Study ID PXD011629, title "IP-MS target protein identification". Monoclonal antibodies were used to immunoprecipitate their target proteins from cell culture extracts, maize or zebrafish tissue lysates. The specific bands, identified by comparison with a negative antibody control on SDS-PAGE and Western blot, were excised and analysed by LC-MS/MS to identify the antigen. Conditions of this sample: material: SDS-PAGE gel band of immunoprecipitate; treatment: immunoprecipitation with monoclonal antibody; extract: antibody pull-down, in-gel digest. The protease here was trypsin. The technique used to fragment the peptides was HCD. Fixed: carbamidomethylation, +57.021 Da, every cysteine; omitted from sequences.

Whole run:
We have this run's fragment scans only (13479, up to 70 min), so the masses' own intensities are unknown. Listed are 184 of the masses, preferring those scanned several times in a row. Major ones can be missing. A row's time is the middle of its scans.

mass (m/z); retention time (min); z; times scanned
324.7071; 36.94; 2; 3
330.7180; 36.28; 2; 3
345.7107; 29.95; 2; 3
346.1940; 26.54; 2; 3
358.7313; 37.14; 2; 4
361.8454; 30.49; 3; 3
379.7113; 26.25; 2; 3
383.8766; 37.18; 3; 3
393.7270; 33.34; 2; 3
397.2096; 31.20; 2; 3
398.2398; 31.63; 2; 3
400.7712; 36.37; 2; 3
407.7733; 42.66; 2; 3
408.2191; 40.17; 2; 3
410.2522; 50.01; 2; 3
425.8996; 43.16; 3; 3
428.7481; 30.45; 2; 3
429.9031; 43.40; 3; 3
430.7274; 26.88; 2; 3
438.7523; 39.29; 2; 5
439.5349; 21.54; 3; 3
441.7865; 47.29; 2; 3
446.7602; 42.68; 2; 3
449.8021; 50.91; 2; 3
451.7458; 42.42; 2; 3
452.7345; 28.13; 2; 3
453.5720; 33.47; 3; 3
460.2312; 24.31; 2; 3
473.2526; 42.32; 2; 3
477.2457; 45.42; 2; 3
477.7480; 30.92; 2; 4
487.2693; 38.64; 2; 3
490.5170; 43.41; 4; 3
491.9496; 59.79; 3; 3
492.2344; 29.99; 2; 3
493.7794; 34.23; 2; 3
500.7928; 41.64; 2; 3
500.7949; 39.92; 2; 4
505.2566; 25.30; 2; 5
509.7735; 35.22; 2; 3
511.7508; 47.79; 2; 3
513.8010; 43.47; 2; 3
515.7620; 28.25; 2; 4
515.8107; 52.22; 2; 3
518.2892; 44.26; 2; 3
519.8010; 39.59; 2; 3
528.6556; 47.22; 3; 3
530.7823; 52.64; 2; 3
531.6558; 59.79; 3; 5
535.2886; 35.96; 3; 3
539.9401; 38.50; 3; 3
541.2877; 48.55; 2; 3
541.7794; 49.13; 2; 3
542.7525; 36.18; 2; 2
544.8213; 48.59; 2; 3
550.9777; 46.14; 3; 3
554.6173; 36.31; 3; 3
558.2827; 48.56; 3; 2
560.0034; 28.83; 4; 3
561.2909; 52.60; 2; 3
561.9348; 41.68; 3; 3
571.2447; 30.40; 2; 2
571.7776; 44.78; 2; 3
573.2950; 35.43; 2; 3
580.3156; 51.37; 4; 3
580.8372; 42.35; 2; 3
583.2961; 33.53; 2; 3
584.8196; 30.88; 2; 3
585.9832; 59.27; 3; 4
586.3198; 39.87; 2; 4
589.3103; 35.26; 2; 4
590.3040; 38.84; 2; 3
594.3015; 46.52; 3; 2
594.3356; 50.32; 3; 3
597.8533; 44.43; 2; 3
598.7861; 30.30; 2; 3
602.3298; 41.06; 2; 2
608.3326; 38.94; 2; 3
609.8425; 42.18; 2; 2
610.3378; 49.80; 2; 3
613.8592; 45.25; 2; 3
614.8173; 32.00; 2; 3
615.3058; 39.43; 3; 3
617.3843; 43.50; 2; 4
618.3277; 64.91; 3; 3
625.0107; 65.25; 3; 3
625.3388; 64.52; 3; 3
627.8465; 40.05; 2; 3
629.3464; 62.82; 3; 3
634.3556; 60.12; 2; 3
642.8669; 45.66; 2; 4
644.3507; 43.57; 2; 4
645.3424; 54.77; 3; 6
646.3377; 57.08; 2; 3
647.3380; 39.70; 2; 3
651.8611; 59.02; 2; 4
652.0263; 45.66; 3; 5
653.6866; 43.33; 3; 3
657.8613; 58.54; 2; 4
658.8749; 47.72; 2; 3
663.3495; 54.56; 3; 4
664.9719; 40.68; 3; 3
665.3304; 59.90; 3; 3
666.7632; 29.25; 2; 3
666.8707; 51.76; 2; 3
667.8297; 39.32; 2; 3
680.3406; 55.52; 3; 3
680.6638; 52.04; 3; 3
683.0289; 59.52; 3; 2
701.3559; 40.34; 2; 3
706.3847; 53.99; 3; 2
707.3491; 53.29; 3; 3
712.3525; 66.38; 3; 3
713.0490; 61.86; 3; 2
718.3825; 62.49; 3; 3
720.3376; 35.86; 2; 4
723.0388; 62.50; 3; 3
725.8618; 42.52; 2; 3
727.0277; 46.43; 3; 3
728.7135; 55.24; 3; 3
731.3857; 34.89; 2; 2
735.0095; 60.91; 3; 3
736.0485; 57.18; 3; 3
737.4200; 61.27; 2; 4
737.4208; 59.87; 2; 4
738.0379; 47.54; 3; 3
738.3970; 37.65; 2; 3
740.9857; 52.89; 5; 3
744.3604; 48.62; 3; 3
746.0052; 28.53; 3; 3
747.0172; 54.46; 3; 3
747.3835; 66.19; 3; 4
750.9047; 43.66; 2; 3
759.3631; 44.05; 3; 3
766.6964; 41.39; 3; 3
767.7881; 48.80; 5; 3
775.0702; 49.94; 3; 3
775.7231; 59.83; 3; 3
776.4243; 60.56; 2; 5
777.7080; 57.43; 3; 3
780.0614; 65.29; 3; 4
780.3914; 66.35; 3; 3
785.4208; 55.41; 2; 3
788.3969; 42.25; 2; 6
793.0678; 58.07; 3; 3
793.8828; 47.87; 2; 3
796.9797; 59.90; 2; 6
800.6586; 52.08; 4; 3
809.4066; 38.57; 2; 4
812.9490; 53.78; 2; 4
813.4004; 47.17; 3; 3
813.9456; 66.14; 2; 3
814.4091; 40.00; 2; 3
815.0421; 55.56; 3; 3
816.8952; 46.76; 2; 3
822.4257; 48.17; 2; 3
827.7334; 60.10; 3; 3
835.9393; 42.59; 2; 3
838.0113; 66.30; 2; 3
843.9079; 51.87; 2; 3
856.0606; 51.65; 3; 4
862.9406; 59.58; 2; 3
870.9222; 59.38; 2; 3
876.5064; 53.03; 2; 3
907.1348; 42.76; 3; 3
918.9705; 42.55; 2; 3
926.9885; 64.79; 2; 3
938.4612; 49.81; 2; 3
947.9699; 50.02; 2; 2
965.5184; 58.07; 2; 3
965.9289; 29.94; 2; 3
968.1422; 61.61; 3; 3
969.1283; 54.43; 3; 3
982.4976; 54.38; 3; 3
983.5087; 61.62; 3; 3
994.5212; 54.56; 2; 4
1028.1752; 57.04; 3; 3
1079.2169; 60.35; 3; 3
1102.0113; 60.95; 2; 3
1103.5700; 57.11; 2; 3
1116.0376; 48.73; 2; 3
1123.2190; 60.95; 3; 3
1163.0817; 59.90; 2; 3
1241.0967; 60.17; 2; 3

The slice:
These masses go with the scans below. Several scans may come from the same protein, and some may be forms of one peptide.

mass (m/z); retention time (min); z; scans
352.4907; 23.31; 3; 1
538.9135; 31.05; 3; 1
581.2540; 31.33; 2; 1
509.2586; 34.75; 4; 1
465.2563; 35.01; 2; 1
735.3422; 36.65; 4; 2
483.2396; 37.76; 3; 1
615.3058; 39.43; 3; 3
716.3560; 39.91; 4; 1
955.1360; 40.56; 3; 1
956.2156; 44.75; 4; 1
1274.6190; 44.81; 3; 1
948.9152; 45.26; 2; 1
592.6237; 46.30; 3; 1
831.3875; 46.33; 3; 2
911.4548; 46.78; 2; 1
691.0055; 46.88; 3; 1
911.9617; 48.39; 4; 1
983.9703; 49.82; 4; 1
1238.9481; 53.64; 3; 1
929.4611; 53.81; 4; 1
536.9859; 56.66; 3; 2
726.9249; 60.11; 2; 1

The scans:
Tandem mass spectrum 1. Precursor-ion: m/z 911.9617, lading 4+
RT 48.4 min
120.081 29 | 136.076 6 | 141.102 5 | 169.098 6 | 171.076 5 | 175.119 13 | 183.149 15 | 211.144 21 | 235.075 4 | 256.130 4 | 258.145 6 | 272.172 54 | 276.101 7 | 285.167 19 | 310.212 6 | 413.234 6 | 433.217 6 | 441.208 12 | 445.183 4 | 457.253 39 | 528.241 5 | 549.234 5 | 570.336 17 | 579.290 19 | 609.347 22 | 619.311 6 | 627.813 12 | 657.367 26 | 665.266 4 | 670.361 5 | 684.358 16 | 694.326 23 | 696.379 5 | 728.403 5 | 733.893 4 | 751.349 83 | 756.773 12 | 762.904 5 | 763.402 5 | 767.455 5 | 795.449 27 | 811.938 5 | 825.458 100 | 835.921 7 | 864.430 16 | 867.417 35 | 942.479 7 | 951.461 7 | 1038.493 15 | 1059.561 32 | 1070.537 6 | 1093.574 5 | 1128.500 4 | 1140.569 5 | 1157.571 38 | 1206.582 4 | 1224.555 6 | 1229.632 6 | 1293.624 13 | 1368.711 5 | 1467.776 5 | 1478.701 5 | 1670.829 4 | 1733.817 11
Likeliest peptide: RQPNISVM(+15.99)QSPLVGVTSTPGTGQSM(+15.99)FSPASIGQPR
Chance of being right: 99%
Alternative assignments: -
From: Nucleoporin NUP35 (NUP35, Q8NFH5, Homo sapiens)
Peak labels: immonium F at 120.081 | internal-PA-CO at 141.102 | internal-PA at 169.098 | y1 at 175.119 | internal-PL-CO at 183.149 | internal-PL at 211.144 | internal-SM(+15.99) at 235.075 | internal-TPG at 256.130 | internal-GVT at 258.145 | y2 at 272.172 | internal-M(+15.99)Q at 276.101 | b2 at 285.167 | internal-PLV at 310.212 | y8^2 at 413.234 | internal-PGTGQ at 441.208 | y4 at 457.253 | internal-PGTGQS at 528.241 | y5 at 570.336 | b10^2 at 579.290 | b5 at 609.347 | b11^2 at 627.813 | y6 at 657.367 | b12^2 at 684.358 | b6 at 696.379 | y7 at 728.403 | b13^2 at 733.893 | a7 at 767.455 | b7 at 795.449 | b15^2 at 811.938 | y8 at 825.458 | y17^2 at 867.417 | b8 at 942.479 | y10 at 1059.561 | b9 at 1070.537 | b10-CH4SO at 1093.574 | b10 at 1157.571 | y11 at 1206.582 | y12-CH4SO at 1229.632 | y12 at 1293.624 | y14 at 1478.701 | y17 at 1733.817

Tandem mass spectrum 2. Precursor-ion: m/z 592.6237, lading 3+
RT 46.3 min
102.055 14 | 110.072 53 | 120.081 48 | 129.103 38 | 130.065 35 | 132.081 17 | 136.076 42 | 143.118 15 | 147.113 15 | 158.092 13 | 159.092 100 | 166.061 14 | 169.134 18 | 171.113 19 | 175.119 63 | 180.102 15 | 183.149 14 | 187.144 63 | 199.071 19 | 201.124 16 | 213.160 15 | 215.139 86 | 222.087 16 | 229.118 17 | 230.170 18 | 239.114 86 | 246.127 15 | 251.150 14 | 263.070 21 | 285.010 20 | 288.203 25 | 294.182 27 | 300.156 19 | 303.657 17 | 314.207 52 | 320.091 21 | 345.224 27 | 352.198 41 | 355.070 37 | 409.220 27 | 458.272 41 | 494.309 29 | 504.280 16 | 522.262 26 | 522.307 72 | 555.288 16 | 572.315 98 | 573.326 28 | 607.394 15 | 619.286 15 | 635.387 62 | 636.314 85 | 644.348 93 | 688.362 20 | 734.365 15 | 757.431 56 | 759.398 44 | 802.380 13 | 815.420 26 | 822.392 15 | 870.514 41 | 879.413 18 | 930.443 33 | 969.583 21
Likeliest peptide: THLGLIM(+15.99)DGWNSM(+15.99)IR
Chance of being right: 99%
Alternative assignments: -
From: Phosphatidylinositol-3-phosphatase SAC1 (SACM1L, Q9NTJ5, Homo sapiens)
Peak labels: immonium H at 110.072 | y1-NH3 at 158.092 | immonium W at 159.092 | y1 at 175.119 | b2 at 239.114 | y2 at 288.203 | internal-M(+15.99)DG at 320.091 | b3 at 352.198 | b4 at 409.220 | y4-CH4SO at 458.272 | a5 at 494.309 | b5 at 522.307 | y5-CH4SO at 572.315 | a6 at 607.394 | y5-NH3 at 619.286 | b6 at 635.387 | y5 at 636.314 | y7-CH4SO at 815.420 | y6 at 822.392 | y7 at 879.413 | y8-CH4SO at 930.443

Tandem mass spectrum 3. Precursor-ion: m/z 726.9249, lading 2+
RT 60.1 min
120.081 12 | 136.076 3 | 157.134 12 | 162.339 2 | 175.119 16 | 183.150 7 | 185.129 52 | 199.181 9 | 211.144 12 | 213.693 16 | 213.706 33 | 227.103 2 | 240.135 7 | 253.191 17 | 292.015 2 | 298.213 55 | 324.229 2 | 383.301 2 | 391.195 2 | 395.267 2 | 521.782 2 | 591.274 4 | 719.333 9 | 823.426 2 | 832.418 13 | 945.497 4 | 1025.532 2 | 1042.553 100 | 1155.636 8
Likeliest peptide: IALLPLLQAETDR
Chance of being right: 99%
Alternative assignments: -
From: NADH dehydrogenase [ubiquinone] 1 alpha subcomplex subunit 13 (NDUFA13, Q9P0J0, Homo sapiens)
Peak labels: a2 at 157.134 | y1 at 175.119 | internal-LP-CO at 183.150 | b2 at 185.129 | internal-LP at 211.144 | b3 at 298.213 | internal-LLP at 324.229 | y3 at 391.195 | internal-ALLP at 395.267 | y9^2 at 521.782 | y5 at 591.274 | y6 at 719.333 | y7 at 832.418 | y8 at 945.497 | y9-NH3 at 1025.532 | y9 at 1042.553 | y10 at 1155.636

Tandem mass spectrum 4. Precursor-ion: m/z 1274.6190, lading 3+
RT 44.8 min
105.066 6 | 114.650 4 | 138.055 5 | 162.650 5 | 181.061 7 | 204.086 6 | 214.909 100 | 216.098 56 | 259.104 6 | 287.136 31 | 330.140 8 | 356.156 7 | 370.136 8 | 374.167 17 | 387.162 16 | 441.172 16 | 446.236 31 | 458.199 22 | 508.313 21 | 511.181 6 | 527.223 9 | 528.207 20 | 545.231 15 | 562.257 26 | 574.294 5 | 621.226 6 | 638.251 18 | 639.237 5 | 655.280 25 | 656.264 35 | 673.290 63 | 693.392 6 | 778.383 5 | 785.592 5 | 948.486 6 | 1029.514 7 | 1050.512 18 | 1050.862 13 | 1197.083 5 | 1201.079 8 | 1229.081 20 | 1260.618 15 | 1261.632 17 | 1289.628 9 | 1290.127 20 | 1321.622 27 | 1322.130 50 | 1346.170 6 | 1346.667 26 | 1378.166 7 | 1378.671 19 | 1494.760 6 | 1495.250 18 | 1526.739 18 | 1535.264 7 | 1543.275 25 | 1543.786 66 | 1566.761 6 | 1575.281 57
Likeliest peptide: SQASGNQPPSILGQGGSAQNM(+15.99)GPRPGAPSQGLFGQPSSR
Chance of being right: 90%
Alternative assignments: -
From: Nuclear receptor coactivator 5 (NCOA5, Q9HCD5, Homo sapiens)
Peak labels: b2 at 216.098 | internal-SGN at 259.104 | b3 at 287.136 | internal-ASGN at 330.140 | b4-H2O at 356.156 | b4 at 374.167 | internal-SGNQ at 387.162 | y4 at 446.236 | internal-PPSIL at 508.313 | b6-H2O at 527.223 | b6-NH3 at 528.207 | b6 at 545.231 | y5 at 574.294 | b7-H2O at 655.280 | b7-NH3 at 656.264 | b7 at 673.290 | y7 at 778.383 | y9 at 948.486 | y25-CH4SO^2 at 1197.083 | y25^2 at 1229.081 | y12 at 1260.618 | y12 isotope at 1261.632 | y27-CH4SO^2 at 1289.628 | y27-CH4SO^2 isotope at 1290.127 | y27^2 at 1321.622 | y27^2 isotope at 1322.130 | y28-CH4SO^2 at 1346.170 | y28^2 at 1378.166 | y28^2 isotope at 1378.671 | y31-CH4SO^2 at 1494.760 | y31-CH4SO^2 isotope at 1495.250 | y31^2 at 1526.739 | y32-CH4SO^2 at 1543.275 | y32-CH4SO^2 isotope at 1543.786 | b17 at 1566.761 | y32^2 at 1575.281

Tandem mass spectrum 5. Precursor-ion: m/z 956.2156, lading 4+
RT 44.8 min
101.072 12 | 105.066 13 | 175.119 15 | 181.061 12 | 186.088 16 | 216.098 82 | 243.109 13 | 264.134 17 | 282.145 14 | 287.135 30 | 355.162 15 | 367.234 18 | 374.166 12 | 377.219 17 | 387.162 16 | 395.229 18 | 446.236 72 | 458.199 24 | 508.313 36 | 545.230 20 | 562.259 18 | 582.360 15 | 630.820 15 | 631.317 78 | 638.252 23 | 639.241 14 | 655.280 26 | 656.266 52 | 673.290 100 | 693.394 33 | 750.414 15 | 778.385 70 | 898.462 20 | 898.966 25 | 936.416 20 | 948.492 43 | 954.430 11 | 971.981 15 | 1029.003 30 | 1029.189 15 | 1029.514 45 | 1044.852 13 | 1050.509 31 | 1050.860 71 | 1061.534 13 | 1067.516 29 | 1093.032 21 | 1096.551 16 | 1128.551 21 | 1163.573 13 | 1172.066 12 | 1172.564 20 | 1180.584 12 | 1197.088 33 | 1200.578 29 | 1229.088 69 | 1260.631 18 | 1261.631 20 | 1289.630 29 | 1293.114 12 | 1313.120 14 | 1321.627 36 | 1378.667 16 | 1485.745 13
The same neutral mass as scan 4, at another charge and at about the same time. Recurring here: scan 4's b6, b7, y4, y7, y9, y12, y25^2 and y27^2.
Likeliest peptide: SQASGNQPPSILGQGGSAQNM(+15.99)GPRPGAPSQGLFGQPSSR
Chance of being right: 99%
Alternative assignments: -
From: Nuclear receptor coactivator 5 (NCOA5, Q9HCD5, Homo sapiens)
Peak labels: immonium Q at 101.072 | y1 at 175.119 | internal-GQ at 186.088 | b2 at 216.098 | internal-NQ at 243.109 | internal-PPS-H2O at 264.134 | internal-PPS at 282.145 | b3 at 287.135 | b4 at 374.166 | internal-SGNQ at 387.162 | internal-PPSI at 395.229 | y4 at 446.236 | internal-PPSIL at 508.313 | b6 at 545.230 | y12^2 at 630.820 | y6 at 631.317 | b7-H2O at 655.280 | b7-NH3 at 656.266 | b7 at 673.290 | y7 at 778.385 | y18^2 at 898.462 | y18^2 isotope at 898.966 | b10-H2O at 936.416 | y9 at 948.492 | b10 at 954.430 | y19^2 at 971.981 | y20^2 at 1029.003 | y20^2 isotope at 1029.514 | b11 at 1067.516 | y21^2 at 1093.032 | y22-CH4SO^2 at 1096.551 | y22^2 at 1128.551 | y11 at 1163.573 | y23^2 at 1172.066 | y23^2 isotope at 1172.564 | y25-CH4SO^2 at 1197.088 | y24^2 at 1200.578 | y25^2 at 1229.088 | y12 at 1260.631 | y12 isotope at 1261.631 | y27-CH4SO^2 at 1289.630 | y26^2 at 1293.114 | y27-NH3^2 at 1313.120 | y27^2 at 1321.627 | y15 at 1485.745

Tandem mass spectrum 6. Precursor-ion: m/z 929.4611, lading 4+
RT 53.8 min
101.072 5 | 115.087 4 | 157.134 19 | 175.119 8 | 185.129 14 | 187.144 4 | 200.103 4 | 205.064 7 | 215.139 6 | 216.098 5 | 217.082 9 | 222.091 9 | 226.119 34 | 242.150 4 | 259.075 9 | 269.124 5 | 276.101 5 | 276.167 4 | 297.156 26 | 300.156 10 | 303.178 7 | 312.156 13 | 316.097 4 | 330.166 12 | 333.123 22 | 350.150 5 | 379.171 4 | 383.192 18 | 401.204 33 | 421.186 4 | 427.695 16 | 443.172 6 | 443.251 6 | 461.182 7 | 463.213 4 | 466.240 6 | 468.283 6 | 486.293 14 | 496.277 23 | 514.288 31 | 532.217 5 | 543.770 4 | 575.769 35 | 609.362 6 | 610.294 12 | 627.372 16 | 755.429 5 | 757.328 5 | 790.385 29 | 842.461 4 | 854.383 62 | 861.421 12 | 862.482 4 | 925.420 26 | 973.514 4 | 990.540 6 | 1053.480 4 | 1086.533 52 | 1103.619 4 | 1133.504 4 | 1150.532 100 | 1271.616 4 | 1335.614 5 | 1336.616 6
Likeliest peptide: ALDTLIQSGPALSHLVSQTTAQM(+15.99)GQPQAPM(+15.99)GSYQR
Chance of being right: 99%
Alternative assignments: -
From: Nuclear receptor coactivator 5 (NCOA5, Q9HCD5, Homo sapiens)
Peak labels: immonium Q at 101.072 | a2 at 157.134 | y1 at 175.119 | b2 at 185.129 | internal-TL-CO at 187.144 | internal-AQ at 200.103 | internal-M(+15.99)G at 205.064 | internal-TL at 215.139 | internal-QS at 216.098 | internal-DT at 217.082 | internal-QP at 226.119 | internal-IQ at 242.150 | internal-QM(+15.99) at 276.101 | internal-PQA at 297.156 | b3 at 300.156 | y2 at 303.178 | internal-LDT-H2O at 312.156 | internal-LDT at 330.166 | internal-QM(+15.99)G at 333.123 | y6^2 at 379.171 | b4-H2O at 383.192 | b4 at 401.204 | y7^2 at 427.695 | internal-LDTL at 443.251 | internal-QM(+15.99)GQ at 461.182 | y8^2 at 463.213 | y3 at 466.240 | a5 at 486.293 | b5-H2O at 496.277 | b5 at 514.288 | y10-CH4SO^2 at 543.770 | y10^2 at 575.769 | b6-H2O at 609.362 | y5 at 610.294 | b6 at 627.372 | b7 at 755.429 | y6 at 757.328 | y7-CH4SO at 790.385 | b8 at 842.461 | y7 at 854.383 | y8-CH4SO at 861.421 | y8 at 925.420 | y9 at 1053.480 | y10-CH4SO at 1086.533 | y10-NH3 at 1133.504 | y10 at 1150.532 | y12-CH4SO at 1271.616 | y12 at 1335.614 | y12 isotope at 1336.616

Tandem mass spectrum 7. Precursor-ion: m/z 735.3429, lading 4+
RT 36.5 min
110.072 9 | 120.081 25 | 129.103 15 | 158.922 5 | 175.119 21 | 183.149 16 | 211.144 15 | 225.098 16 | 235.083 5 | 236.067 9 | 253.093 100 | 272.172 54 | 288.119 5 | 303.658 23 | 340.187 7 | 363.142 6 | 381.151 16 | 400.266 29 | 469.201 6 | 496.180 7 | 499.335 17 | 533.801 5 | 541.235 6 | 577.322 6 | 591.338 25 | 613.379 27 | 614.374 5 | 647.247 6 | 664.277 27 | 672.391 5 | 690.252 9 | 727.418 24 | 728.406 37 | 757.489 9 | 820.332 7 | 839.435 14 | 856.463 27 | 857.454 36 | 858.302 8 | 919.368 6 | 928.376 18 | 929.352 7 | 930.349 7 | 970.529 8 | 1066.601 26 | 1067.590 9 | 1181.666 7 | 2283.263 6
Likeliest peptide: none found

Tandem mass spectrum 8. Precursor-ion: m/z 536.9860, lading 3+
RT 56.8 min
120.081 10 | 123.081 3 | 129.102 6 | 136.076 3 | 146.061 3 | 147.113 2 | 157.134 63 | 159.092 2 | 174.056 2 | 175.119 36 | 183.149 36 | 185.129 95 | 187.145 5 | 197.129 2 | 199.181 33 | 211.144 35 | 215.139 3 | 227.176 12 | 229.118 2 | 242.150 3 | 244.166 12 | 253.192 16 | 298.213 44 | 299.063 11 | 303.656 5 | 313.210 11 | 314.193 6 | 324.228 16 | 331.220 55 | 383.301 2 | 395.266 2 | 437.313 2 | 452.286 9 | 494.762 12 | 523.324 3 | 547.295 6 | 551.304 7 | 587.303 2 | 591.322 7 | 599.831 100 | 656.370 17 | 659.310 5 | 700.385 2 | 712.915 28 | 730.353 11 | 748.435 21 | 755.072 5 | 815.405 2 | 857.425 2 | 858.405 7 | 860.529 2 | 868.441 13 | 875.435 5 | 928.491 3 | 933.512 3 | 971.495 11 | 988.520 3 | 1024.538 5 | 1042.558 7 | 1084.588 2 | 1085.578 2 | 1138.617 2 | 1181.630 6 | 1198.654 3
Against scan 3, this peptide measures about 156.10 Da heavier. Shared peaks include that scan's b2, b3 and y1. Moved by the same mass, divided by the ion's charge: scan 3's y3 to 547.295 (y4 here), y6 to 875.435 (y7 here), y7 to 988.520 (y8 here), y9 to 1198.654 (y10 here), y9^2 to 599.831 (y10^2 here).
Likeliest peptide: IALLPLLQAETDRR
Chance of being right: 99%
Alternative assignments: -
From: NADH dehydrogenase [ubiquinone] 1 alpha subcomplex subunit 13 (NDUFA13, Q9P0J0, Homo sapiens)
Peak labels: a2 at 157.134 | y1 at 175.119 | internal-LP-CO at 183.149 | b2 at 185.129 | internal-LL-CO at 199.181 | internal-LP at 211.144 | internal-LL at 227.176 | internal-LQ at 242.150 | b3 at 298.213 | y2-H2O at 313.210 | y2-NH3 at 314.193 | internal-LLP at 324.228 | y2 at 331.220 | internal-ALLP at 395.266 | internal-LLPL at 437.313 | internal-PLLQ at 452.286 | y8^2 at 494.762 | internal-PLLQA at 523.324 | y4 at 547.295 | y9^2 at 551.304 | y10-NH3^2 at 591.322 | y10^2 at 599.831 | y11^2 at 656.370 | y5-NH3 at 659.310 | y12^2 at 712.915 | y6-NH3 at 730.353 | y13^2 at 748.435 | y7-H2O at 857.425 | y7-NH3 at 858.405 | y7 at 875.435 | y8-NH3 at 971.495 | y8 at 988.520 | y10-NH3 at 1181.630 | y10 at 1198.654

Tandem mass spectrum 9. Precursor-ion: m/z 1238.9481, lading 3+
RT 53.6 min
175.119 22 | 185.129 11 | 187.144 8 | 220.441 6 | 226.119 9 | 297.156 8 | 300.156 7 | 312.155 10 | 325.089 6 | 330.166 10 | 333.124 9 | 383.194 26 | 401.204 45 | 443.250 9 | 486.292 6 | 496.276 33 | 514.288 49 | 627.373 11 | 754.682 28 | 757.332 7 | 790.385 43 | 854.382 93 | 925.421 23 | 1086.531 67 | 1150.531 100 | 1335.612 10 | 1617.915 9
Same neutral mass as scan 6, at another charge and at about the same time. Shared peaks include scan 6's b5, b6, y1, y6, y7, y8, y10 and y12.
Likeliest peptide: ALDTLIQSGPALSHLVSQTTAQM(+15.99)GQPQAPM(+15.99)GSYQR
Chance of being right: 90%
Alternative assignments: -
From: Nuclear receptor coactivator 5 (NCOA5, Q9HCD5, Homo sapiens)
Peak labels: y1 at 175.119 | b2 at 185.129 | internal-QP at 226.119 | internal-PQA at 297.156 | b3 at 300.156 | internal-LDT-H2O at 312.155 | internal-LDT at 330.166 | internal-QM(+15.99)G at 333.124 | b4-H2O at 383.194 | b4 at 401.204 | internal-LDTL at 443.250 | a5 at 486.292 | b5-H2O at 496.276 | b5 at 514.288 | b6 at 627.373 | y6 at 757.332 | y7-CH4SO at 790.385 | y7 at 854.382 | y8 at 925.421 | y10-CH4SO at 1086.531 | y10 at 1150.531 | y12 at 1335.612

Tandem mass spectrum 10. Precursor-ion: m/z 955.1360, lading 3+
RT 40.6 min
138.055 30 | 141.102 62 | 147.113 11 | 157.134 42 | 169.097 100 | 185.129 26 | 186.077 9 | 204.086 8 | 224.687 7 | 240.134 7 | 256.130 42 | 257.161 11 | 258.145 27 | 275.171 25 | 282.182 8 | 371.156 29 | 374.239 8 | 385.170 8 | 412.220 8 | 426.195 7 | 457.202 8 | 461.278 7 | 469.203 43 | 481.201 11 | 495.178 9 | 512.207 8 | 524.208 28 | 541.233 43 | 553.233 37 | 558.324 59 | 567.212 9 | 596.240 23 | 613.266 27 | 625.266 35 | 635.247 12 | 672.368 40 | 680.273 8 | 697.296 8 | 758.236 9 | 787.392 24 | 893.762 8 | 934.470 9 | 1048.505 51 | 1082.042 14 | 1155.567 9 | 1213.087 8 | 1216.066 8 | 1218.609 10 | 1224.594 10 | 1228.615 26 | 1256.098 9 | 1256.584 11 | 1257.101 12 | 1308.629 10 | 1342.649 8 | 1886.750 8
Likeliest peptide: LAPASNM(+15.99)TSQ(+0.98)RPVSSTGINFDNPSVQK
Chance of being right: 75%
Alternative assignments: LAPASN(+0.98)M(+15.99)TSQRPVSSTGINFDNPSVQK, 10%; anything else, 15%
The site of the modification is ambiguous.
From: Nuclear receptor coactivator 5 (NCOA5, Q9HCD5, Homo sapiens)
Peak labels, taking the likeliest candidate: y1 at 147.113 | a2 at 157.134 | b2 at 185.129 | internal-APA at 240.134 | internal-PAS at 256.130 | y2-H2O at 257.161 | y2-NH3 at 258.145 | y2 at 275.171 | b3 at 282.182 | y3 at 374.239 | internal-PSVQ at 412.220 | y4 at 461.278 | y5 at 558.324 | y6 at 672.368 | y7 at 787.392 | y25^3 at 893.762 | y8 at 934.470 | y9 at 1048.505 | y20^2 at 1082.042 | y21^2 at 1155.567 | y11 at 1218.609 | y23^2 at 1256.098

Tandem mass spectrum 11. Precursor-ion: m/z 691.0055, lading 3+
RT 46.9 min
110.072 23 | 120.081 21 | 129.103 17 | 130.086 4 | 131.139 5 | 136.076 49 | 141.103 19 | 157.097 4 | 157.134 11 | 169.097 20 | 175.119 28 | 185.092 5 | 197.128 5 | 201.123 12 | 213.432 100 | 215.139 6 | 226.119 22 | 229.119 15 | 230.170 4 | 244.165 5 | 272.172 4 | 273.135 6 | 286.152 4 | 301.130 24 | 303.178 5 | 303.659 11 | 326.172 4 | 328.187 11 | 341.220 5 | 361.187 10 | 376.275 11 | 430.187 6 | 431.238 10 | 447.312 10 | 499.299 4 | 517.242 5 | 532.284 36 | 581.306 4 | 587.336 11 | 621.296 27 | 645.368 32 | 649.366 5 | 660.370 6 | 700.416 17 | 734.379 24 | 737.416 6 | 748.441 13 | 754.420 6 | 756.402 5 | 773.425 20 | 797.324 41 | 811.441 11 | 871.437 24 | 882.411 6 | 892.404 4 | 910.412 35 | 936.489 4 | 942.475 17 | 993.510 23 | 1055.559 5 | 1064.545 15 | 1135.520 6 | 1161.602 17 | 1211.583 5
Likeliest peptide: HYFYADLPAGYQITQQR
Chance of being right: 99%
Alternative assignments: -
From: Glutamyl-tRNA(Gln) amidotransferase subunit B, mitochondrial (GATB, O75879, Homo sapiens)
Peak labels: immonium H at 110.072 | immonium F at 120.081 | immonium Y at 136.076 | internal-PA-CO at 141.103 | internal-PA at 169.097 | y1 at 175.119 | internal-IT-H2O at 197.128 | internal-DL-CO at 201.123 | internal-IT at 215.139 | internal-PAG at 226.119 | internal-DL at 229.119 | a2 at 273.135 | y2-NH3 at 286.152 | b2 at 301.130 | y2 at 303.178 | internal-DLP at 326.172 | b3-H2O at 430.187 | y3 at 431.238 | internal-PAGYQ at 517.242 | y4 at 532.284 | y10^2 at 581.306 | y5 at 645.368 | y6-NH3 at 756.402 | y6 at 773.425 | b6 at 797.324 | a7 at 882.411 | b7-H2O at 892.404 | b7 at 910.412 | y7 at 936.489 | y8 at 993.510 | y9 at 1064.545 | b10 at 1135.520 | y10 at 1161.602

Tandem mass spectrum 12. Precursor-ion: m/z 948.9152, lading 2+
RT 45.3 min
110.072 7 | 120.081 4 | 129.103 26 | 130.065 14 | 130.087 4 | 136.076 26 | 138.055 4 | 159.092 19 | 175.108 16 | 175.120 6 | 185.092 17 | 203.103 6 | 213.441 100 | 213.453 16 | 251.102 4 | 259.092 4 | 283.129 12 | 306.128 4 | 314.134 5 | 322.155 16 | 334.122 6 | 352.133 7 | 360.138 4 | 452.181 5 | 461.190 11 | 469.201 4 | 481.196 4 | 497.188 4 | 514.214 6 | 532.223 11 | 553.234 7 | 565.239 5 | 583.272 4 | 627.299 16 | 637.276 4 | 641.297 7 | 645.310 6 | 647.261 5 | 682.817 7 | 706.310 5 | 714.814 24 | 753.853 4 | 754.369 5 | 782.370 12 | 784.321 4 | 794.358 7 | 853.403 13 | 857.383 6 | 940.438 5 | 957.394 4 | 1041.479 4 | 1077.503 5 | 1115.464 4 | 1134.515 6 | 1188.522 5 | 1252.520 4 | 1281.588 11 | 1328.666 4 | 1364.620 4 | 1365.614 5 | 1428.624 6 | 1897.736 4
Likeliest peptide: TTEEALHASHGFM(+15.99)WYT
Chance of being right: 99%
Alternative assignments: -
From: NADH dehydrogenase [ubiquinone] 1 alpha subcomplex subunit 13 (NDUFA13, Q9P0J0, Homo sapiens)
Peak labels: immonium H at 110.072 | immonium F at 120.081 | immonium Y at 136.076 | immonium W at 159.092 | a2 at 175.108 | b2-H2O at 185.092 | b2 at 203.103 | internal-EE at 259.092 | y2 at 283.129 | internal-M(+15.99)W-CO at 306.128 | b3-H2O at 314.134 | internal-M(+15.99)W at 334.122 | internal-GFM(+15.99) at 352.133 | internal-TEE at 360.138 | b4 at 461.190 | internal-M(+15.99)WY at 497.188 | b5-H2O at 514.214 | b5 at 532.223 | b6-H2O at 627.299 | b12^2 at 641.297 | b6 at 645.310 | b13^2 at 714.814 | a7 at 754.369 | b7 at 782.370 | b8 at 853.403 | b9 at 940.438 | y7 at 957.394 | b10 at 1077.503 | y9 at 1115.464 | b11 at 1134.515 | y10-CH4SO at 1188.522 | y10 at 1252.520 | b12 at 1281.588 | b13-CH4SO at 1364.620 | y11 at 1365.614 | b13 at 1428.624

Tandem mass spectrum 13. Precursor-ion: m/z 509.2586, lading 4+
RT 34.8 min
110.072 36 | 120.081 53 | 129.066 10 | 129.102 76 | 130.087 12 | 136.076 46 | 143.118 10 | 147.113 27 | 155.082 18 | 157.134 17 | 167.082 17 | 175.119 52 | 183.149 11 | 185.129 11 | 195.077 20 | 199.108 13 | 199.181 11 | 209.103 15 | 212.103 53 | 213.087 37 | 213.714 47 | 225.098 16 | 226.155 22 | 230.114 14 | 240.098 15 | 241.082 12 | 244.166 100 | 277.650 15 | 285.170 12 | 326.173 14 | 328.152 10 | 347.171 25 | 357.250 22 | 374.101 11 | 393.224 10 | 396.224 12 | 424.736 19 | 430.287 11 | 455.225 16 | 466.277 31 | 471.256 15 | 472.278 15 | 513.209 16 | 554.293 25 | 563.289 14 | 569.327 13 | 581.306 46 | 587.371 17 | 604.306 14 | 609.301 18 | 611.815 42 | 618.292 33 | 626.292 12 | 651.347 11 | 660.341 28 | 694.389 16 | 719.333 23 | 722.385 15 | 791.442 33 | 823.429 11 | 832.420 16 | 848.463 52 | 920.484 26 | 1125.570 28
Likeliest peptide: VKQDM(+15.99)PPPGGYGPIDYKR
Chance of being right: 99%
Alternative assignments: -
From: NADH dehydrogenase [ubiquinone] 1 alpha subcomplex subunit 13 (NDUFA13, Q9P0J0, Homo sapiens)
Peak labels: immonium Y at 136.076 | y1 at 175.119 | internal-PGG at 212.103 | internal-PID at 326.173 | y6^2 at 396.224 | y7^2 at 424.736 | b8^2 at 455.225 | y3 at 466.277 | b4 at 471.256 | b5-CH4SO at 554.293 | y10^2 at 563.289 | y4 at 581.306 | y11^2 at 611.815 | b5 at 618.292 | b6-CH4SO at 651.347 | y12^2 at 660.341 | y5 at 694.389 | y6 at 791.442 | y7 at 848.463 | y10 at 1125.570

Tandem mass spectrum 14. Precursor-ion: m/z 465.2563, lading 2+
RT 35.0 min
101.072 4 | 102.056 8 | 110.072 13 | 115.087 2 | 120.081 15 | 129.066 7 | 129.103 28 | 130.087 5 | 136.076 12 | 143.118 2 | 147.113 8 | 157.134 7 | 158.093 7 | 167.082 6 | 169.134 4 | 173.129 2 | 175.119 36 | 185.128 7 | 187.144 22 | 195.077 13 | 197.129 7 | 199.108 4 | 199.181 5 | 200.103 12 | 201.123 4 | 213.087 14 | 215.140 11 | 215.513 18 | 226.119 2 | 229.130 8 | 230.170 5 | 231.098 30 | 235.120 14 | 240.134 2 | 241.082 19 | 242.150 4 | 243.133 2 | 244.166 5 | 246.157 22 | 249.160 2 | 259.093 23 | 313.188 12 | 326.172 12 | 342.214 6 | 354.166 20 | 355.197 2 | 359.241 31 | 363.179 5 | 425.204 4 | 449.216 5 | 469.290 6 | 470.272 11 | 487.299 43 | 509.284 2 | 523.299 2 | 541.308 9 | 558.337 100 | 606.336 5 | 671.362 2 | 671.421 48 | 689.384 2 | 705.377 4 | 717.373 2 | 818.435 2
Likeliest peptide: EEIAQLAR
Chance of being right: 99%
Alternative assignments: -
From: Sigma non-opioid intracellular receptor 1 (SIGMAR1, Q99720, Homo sapiens)
Peak labels: immonium Q at 101.072 | a1 at 102.056 | internal-IA-CO at 157.134 | y1-NH3 at 158.093 | y1 at 175.119 | internal-IA at 185.128 | internal-AQ at 200.103 | internal-EI-CO at 215.140 | y2-NH3 at 229.130 | a2 at 231.098 | b2-H2O at 241.082 | internal-QL at 242.150 | internal-EI at 243.133 | y2 at 246.157 | b2 at 259.093 | internal-IAQ at 313.188 | y3-NH3 at 342.214 | b3-H2O at 354.166 | y3 at 359.241 | b4-H2O at 425.204 | y4-H2O at 469.290 | y4-NH3 at 470.272 | y4 at 487.299 | y5-NH3 at 541.308 | y5 at 558.337 | y6 at 671.421

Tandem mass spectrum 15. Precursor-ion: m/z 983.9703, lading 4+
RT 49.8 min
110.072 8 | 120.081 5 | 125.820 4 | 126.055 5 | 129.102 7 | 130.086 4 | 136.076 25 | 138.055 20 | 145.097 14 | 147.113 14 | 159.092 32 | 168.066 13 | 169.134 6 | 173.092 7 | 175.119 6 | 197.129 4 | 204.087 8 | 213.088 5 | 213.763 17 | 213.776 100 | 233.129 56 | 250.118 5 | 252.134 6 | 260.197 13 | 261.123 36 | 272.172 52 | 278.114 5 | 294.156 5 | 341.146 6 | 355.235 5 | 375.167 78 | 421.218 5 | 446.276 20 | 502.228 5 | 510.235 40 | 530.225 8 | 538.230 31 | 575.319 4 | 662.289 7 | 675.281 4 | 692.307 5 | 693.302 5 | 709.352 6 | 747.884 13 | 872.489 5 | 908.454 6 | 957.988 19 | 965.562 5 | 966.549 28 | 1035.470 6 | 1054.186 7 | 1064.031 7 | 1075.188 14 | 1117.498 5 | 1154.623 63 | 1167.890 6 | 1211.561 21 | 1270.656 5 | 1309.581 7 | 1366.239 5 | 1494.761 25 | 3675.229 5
Likeliest peptide: ATPYNYPVPVRDDGNM(+15.99)PDVPSHPQDPQGPSLEWLK
Chance of being right: 90%
Alternative assignments: -
From: NADH dehydrogenase [ubiquinone] 1 alpha subcomplex subunit 3 (NDUFA3, O95167, Homo sapiens)
Peak labels: immonium H at 110.072 | y1-H2O at 129.102 | y1-NH3 at 130.086 | immonium Y at 136.076 | a2 at 145.097 | y1 at 147.113 | immonium W at 159.092 | b2 at 173.092 | b3-H2O at 252.134 | y2 at 260.197 | internal-PQD at 341.146 | internal-PYN at 375.167 | internal-VPSH at 421.218 | y3 at 446.276 | b5-NH3 at 530.225 | internal-PYNY at 538.230 | y4 at 575.319 | internal-PSHPQD at 662.289 | b6-H2O at 692.307 | y13^2 at 747.884 | y7 at 872.489 | y16^2 at 908.454 | y17^2 at 957.988 | y19^2 at 1064.031 | y29^3 at 1075.188 | y10 at 1154.623 | y13 at 1494.761

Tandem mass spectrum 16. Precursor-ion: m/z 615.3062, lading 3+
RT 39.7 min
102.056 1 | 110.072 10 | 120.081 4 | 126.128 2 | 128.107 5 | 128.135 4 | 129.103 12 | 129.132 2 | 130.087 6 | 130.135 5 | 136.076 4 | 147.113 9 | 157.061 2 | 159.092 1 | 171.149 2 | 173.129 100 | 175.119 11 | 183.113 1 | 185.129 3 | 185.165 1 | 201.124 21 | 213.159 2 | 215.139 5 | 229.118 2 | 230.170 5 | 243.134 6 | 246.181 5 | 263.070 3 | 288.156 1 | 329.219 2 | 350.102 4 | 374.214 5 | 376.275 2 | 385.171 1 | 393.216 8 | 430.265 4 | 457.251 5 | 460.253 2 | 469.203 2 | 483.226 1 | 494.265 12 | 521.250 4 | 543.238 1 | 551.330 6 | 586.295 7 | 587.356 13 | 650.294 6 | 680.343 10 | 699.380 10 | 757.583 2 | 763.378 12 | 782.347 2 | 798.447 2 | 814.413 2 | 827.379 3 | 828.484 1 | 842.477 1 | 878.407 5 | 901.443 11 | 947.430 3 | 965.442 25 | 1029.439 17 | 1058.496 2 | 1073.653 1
Likeliest peptide: LDTHPAM(+15.99)VTVLEM(+15.99)GAAR
Chance of being right: 90%
Alternative assignments: -
From: Heat shock protein 75 kDa, mitochondrial (TRAP1, Q12931, Homo sapiens)
Peak labels: immonium E at 102.056 | immonium H at 110.072 | y1 at 175.119 | a2 at 201.124 | b2 at 229.118 | y4 at 374.214 | y5-CH4SO at 457.251 | y5 at 521.250 | y6-CH4SO at 586.295 | y6 at 650.294 | y13-H2O^2 at 680.343 | y7-CH4SO at 699.380 | y7 at 763.378 | b7 at 782.347 | y8-CH4SO at 798.447

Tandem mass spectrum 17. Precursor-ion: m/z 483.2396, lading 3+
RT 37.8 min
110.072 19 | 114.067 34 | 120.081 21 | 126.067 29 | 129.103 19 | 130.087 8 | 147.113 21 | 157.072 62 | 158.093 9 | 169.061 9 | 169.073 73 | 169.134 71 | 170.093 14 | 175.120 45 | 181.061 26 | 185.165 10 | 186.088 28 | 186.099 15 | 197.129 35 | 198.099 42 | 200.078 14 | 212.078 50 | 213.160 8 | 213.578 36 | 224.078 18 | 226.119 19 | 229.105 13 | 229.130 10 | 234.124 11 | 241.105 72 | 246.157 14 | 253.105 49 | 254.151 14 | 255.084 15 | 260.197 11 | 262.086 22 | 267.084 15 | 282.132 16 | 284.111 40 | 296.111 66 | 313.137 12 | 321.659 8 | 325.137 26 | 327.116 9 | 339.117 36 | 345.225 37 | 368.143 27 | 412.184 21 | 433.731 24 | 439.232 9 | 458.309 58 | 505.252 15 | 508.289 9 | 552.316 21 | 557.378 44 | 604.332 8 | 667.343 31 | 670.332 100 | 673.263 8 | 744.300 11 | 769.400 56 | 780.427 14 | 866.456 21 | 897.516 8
Likeliest peptide: NM(+15.99)PQADAM(+15.99)VLVAR
Chance of being right: 99%
Alternative assignments: -
From: Nuclear receptor coactivator 5 (NCOA5, Q9HCD5, Homo sapiens)
Peak labels: y1-NH3 at 158.093 | y1 at 175.120 | y2-NH3 at 229.130 | y2 at 246.157 | b2 at 262.086 | y3 at 345.225 | y4 at 458.309 | y5 at 557.378 | b6 at 673.263 | b7 at 744.300 | y9-CH4SO at 897.516

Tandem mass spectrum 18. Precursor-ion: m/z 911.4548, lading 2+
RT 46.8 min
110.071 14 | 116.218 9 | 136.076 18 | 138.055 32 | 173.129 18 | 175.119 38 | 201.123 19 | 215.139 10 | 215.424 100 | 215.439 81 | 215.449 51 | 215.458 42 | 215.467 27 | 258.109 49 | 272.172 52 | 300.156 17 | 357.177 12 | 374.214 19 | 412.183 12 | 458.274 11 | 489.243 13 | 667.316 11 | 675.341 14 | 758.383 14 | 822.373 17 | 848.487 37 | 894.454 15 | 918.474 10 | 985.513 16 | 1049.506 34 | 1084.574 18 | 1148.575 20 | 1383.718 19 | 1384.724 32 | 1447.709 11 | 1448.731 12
Likeliest peptide: SSTVGEIVNLM(+15.99)SVDAQR
Chance of being right: 99%
Alternative assignments: -
From: Multidrug resistance-associated protein 1 (ABCC1, P33527, Homo sapiens)
Peak labels: y1 at 175.119 | b3-H2O at 258.109 | internal-GEI at 300.156 | b4-H2O at 357.177 | y3 at 374.214 | y4 at 489.243 | y6 at 675.341 | y7-CH4SO at 758.383 | y7 at 822.373 | y9-CH4SO at 985.513 | y9 at 1049.506 | y10-CH4SO at 1084.574 | y10 at 1148.575 | y13-CH4SO at 1383.718 | y13-CH4SO isotope at 1384.724 | y13 at 1447.709

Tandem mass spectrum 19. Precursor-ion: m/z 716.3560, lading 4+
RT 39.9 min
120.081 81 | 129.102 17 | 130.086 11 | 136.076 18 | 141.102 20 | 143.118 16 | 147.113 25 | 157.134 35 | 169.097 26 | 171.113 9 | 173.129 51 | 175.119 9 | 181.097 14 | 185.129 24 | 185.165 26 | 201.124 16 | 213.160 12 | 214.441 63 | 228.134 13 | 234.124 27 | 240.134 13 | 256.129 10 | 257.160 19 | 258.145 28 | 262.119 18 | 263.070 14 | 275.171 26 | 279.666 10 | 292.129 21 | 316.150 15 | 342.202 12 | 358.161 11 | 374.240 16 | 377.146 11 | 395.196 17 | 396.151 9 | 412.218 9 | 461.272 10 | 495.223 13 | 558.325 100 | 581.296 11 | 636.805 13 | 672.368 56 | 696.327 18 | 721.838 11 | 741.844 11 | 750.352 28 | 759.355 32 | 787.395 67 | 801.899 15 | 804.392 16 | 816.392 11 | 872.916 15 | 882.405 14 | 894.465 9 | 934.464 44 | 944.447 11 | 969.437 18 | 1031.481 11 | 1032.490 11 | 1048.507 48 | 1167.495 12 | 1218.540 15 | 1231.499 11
Likeliest peptide: LAPASNM(+15.99)TSQRPVSSTGINFDNPSVQK
Chance of being right: 90%
Alternative assignments: -
From: Nuclear receptor coactivator 5 (NCOA5, Q9HCD5, Homo sapiens)
Peak labels: immonium F at 120.081 | y1-H2O at 129.102 | y1-NH3 at 130.086 | internal-AP-CO at 141.102 | internal-GI-CO at 143.118 | y1 at 147.113 | a2 at 157.134 | internal-AP at 169.097 | internal-GI at 171.113 | b2 at 185.129 | internal-IN at 228.134 | internal-NF-CO at 234.124 | internal-APA at 240.134 | internal-PAS at 256.129 | y2-H2O at 257.160 | y2-NH3 at 258.145 | internal-NF at 262.119 | y2 at 275.171 | y5^2 at 279.666 | y3 at 374.240 | internal-NFD at 377.146 | internal-PSVQ at 412.218 | y4 at 461.272 | y5 at 558.325 | y10^2 at 581.296 | y6 at 672.368 | y7 at 787.395 | y8 at 934.464 | y9-NH3 at 1031.481 | y9-NH3 isotope at 1032.490 | y9 at 1048.507
Likely co-fragmented peptide: SIDM(+15.99)SWDSVTM(+15.99)K/2 at m/z 716.31, with b2 at 201.124 | b3 at 316.150 | y3 at 395.196 | y6 at 696.327 | y7 at 882.405 | y8 at 969.437 | y10 at 1231.499

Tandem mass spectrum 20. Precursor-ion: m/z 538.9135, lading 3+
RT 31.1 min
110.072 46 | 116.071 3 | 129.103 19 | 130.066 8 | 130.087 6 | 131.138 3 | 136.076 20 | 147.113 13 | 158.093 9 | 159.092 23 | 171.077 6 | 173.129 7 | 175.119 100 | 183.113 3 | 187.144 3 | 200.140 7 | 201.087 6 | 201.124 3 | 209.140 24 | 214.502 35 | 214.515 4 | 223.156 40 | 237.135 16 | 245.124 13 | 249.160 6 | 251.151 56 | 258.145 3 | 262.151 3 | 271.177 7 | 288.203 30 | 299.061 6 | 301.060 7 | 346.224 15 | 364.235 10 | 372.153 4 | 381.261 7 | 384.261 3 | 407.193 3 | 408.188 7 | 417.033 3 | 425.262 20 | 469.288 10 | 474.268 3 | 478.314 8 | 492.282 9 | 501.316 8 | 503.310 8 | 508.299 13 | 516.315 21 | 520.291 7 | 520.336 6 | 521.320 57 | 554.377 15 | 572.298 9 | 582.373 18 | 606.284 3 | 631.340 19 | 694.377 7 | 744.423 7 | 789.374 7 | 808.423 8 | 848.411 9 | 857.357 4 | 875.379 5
Likeliest peptide: HVM(+15.99)SNTGNWM(+15.99)HIR
Chance of being right: 99%
Alternative assignments: -
From: Nucleoporin NUP35 (NUP35, Q8NFH5, Homo sapiens)
Peak labels: immonium H at 110.072 | y1-NH3 at 158.093 | immonium W at 159.092 | y1 at 175.119 | a2 at 209.140 | b2 at 237.135 | y2-NH3 at 271.177 | y2 at 288.203 | y3 at 425.262 | y4-CH4SO at 508.299 | y4 at 572.298 | y5-CH4SO at 694.377 | y6-CH4SO at 808.423 | b8 at 857.357

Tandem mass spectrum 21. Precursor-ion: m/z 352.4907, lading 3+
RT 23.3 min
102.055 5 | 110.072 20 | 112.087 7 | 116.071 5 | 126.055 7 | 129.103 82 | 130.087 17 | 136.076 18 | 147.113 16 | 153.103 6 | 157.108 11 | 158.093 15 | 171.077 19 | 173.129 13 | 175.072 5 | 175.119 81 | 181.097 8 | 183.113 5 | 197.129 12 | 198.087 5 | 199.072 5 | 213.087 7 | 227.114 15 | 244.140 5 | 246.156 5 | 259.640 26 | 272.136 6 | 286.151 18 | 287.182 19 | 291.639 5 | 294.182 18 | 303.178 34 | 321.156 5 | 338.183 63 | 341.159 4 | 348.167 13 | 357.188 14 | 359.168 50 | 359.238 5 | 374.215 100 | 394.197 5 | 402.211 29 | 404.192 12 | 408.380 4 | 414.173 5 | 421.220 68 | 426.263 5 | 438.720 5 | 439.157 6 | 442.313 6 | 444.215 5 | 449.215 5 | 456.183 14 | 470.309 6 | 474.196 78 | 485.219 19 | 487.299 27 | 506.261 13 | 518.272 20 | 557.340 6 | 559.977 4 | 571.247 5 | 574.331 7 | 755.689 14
Likeliest peptide: DSRDPM(+15.99)YR
Chance of being right: 98%
Alternative assignments: -
From: Nuclear receptor coactivator 5 (NCOA5, Q9HCD5, Homo sapiens)
Peak labels: immonium R-NH3 at 112.087 | immonium Y at 136.076 | y1-H2O at 157.108 | y1-NH3 at 158.093 | a2 at 175.072 | y1 at 175.119 | y4-CH4SO^2 at 259.640 | y4^2 at 291.639 | y2-NH3 at 321.156 | y2 at 338.183 | b3-H2O at 341.159 | b3 at 359.168 | y3-CH4SO at 421.220 | b4-H2O at 456.183 | b4 at 474.196 | y3 at 485.219 | y4-CH4SO at 518.272 | b5 at 571.247

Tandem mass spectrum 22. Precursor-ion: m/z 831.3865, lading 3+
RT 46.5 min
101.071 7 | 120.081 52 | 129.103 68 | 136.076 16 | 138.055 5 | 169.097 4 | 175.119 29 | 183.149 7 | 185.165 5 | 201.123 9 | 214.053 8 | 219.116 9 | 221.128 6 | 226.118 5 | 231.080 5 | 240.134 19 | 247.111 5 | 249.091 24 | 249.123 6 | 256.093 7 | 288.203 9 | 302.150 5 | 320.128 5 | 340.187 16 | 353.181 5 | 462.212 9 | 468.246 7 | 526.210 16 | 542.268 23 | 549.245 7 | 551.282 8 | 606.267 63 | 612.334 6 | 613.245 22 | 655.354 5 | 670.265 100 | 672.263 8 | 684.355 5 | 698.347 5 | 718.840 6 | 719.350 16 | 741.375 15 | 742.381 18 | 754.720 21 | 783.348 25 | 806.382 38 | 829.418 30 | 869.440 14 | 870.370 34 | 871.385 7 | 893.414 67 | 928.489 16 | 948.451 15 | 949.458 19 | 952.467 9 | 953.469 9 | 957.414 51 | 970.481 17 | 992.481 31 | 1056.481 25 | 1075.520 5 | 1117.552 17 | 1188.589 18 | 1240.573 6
Likeliest peptide: GSEKPLEQTFATM(+15.99)VSSLGSGMM(+31.99)R
Chance of being right: 45%
Alternative assignments: GSEKPLEQTFATM(+15.99)VSSLGSGM(+31.99)MR, 40%
The site of the modification is ambiguous.
From: Phosphatidylinositol-3-phosphatase SAC1 (SACM1L, Q9NTJ5, Homo sapiens)
Peak labels, taking the likeliest candidate: immonium Q at 101.071 | immonium F at 120.081 | y1 at 175.119 | internal-SL at 201.123 | internal-M(+15.99)V-CO at 219.116 | internal-TF-CO at 221.128 | internal-TM(+15.99)-H2O at 231.080 | internal-M(+15.99)V at 247.111 | internal-TM(+15.99) at 249.091 | internal-TF at 249.123 | b3-H2O at 256.093 | internal-ATM(+15.99) at 320.128 | internal-PLE at 340.187 | internal-PLEQ at 468.246 | y4 at 526.210 | b6 at 612.334 | y5 at 613.245 | y6 at 670.265 | b13^2 at 718.840 | b7 at 741.375 | y7 at 783.348 | b8 at 869.440 | b9-H2O at 952.467 | b9-H2O isotope at 953.469 | y9 at 957.414 | b9 at 970.481 | y10 at 1056.481 | b10 at 1117.552 | b11 at 1188.589 | y12-CH4SO at 1240.573

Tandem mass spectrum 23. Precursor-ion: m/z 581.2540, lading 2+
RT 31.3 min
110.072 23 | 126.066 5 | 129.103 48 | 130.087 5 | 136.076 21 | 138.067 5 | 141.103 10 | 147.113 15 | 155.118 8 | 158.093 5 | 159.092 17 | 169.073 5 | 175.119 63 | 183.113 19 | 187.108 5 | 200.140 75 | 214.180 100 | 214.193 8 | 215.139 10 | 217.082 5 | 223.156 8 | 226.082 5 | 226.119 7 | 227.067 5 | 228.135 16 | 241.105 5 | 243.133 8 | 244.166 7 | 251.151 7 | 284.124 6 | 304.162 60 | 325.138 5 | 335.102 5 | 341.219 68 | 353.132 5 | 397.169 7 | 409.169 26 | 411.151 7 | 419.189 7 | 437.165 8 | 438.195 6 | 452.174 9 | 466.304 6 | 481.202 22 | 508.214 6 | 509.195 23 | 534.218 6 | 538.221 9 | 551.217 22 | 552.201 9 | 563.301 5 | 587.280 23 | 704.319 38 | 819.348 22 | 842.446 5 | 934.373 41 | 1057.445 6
Likeliest peptide: NLDDGLDDER
Chance of being right: 50%
Alternative assignments: NLDDGIDDER, 50%
The I/L forms fit the peaks equally well.
From: Polyadenylate-binding protein 1 (PABPC1, P11940, Homo sapiens) (or a close relative)
Peak labels, taking the likeliest candidate: y1-NH3 at 158.093 | y1 at 175.119 | a2 at 200.140 | b2 at 228.135 | y2 at 304.162 | y3 at 419.189 | y4 at 534.218 | y6 at 704.319 | y7 at 819.348 | y8 at 934.373

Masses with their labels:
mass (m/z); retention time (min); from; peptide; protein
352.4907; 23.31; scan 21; DSRDPM(+15.99)YR; NCOA5
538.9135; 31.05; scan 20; HVM(+15.99)SNTGNWM(+15.99)HIR; NUP35
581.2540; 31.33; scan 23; NLDDGLDDER (I or L uncertain); PABPC1 (or a close relative)
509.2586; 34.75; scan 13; VKQDM(+15.99)PPPGGYGPIDYKR; NDUFA13
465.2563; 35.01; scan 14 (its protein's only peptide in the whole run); EEIAQLAR; SIGMAR1 (rests on one peptide)
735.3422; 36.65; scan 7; unknown; -
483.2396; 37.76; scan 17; NM(+15.99)PQADAM(+15.99)VLVAR; NCOA5
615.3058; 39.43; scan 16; LDTHPAM(+15.99)VTVLEM(+15.99)GAAR; TRAP1
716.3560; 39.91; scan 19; LAPASNM(+15.99)TSQRPVSSTGINFDNPSVQK; NCOA5
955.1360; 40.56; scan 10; LAPASNM(+15.99)TSQ(+0.98)RPVSSTGINFDNPSVQK (site uncertain); NCOA5
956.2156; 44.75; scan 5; SQASGNQPPSILGQGGSAQNM(+15.99)GPRPGAPSQGLFGQPSSR; NCOA5
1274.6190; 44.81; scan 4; SQASGNQPPSILGQGGSAQNM(+15.99)GPRPGAPSQGLFGQPSSR; NCOA5
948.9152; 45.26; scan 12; TTEEALHASHGFM(+15.99)WYT; NDUFA13
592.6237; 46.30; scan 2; THLGLIM(+15.99)DGWNSM(+15.99)IR; SACM1L
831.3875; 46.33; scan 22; GSEKPLEQTFATM(+15.99)VSSLGSGMM(+31.99)R (site uncertain); SACM1L
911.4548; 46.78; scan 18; SSTVGEIVNLM(+15.99)SVDAQR; ABCC1
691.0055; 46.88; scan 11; HYFYADLPAGYQITQQR; GATB
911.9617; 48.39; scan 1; RQPNISVM(+15.99)QSPLVGVTSTPGTGQSM(+15.99)FSPASIGQPR; NUP35
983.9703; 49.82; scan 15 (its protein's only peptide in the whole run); ATPYNYPVPVRDDGNM(+15.99)PDVPSHPQDPQGPSLEWLK; NDUFA3 (rests on one peptide)
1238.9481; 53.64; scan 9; ALDTLIQSGPALSHLVSQTTAQM(+15.99)GQPQAPM(+15.99)GSYQR; NCOA5
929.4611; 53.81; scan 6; ALDTLIQSGPALSHLVSQTTAQM(+15.99)GQPQAPM(+15.99)GSYQR; NCOA5
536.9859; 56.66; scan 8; IALLPLLQAETDRR; NDUFA13
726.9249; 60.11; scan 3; IALLPLLQAETDR; NDUFA13

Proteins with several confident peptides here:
- Scans 1 and 20: 2 peptides of Nucleoporin NUP35 (NUP35, Q8NFH5, Homo sapiens). These scans cover residues 112-146 and 202-214 of its 326 residues.
- Scans 2 and 22: 2 peptides of Phosphatidylinositol-3-phosphatase SAC1 (SACM1L, Q9NTJ5, Homo sapiens). These scans cover residues 312-334 and 466-480 of its 587 residues.
- Scans 3, 8, 12 and 13: 4 peptides of NADH dehydrogenase [ubiquinone] 1 alpha subcomplex subunit 13 (NDUFA13, Q9P0J0, Homo sapiens). These scans cover residues 6-23, 69-82 and 129-144 of its 144 residues.
- Scans 4, 5, 6, 9, 10, 17, 19 and 21: 5 peptides of Nuclear receptor coactivator 5 (NCOA5, Q9HCD5, Homo sapiens). These scans cover residues 115-122, 280-292 and 477-577 of its 579 residues.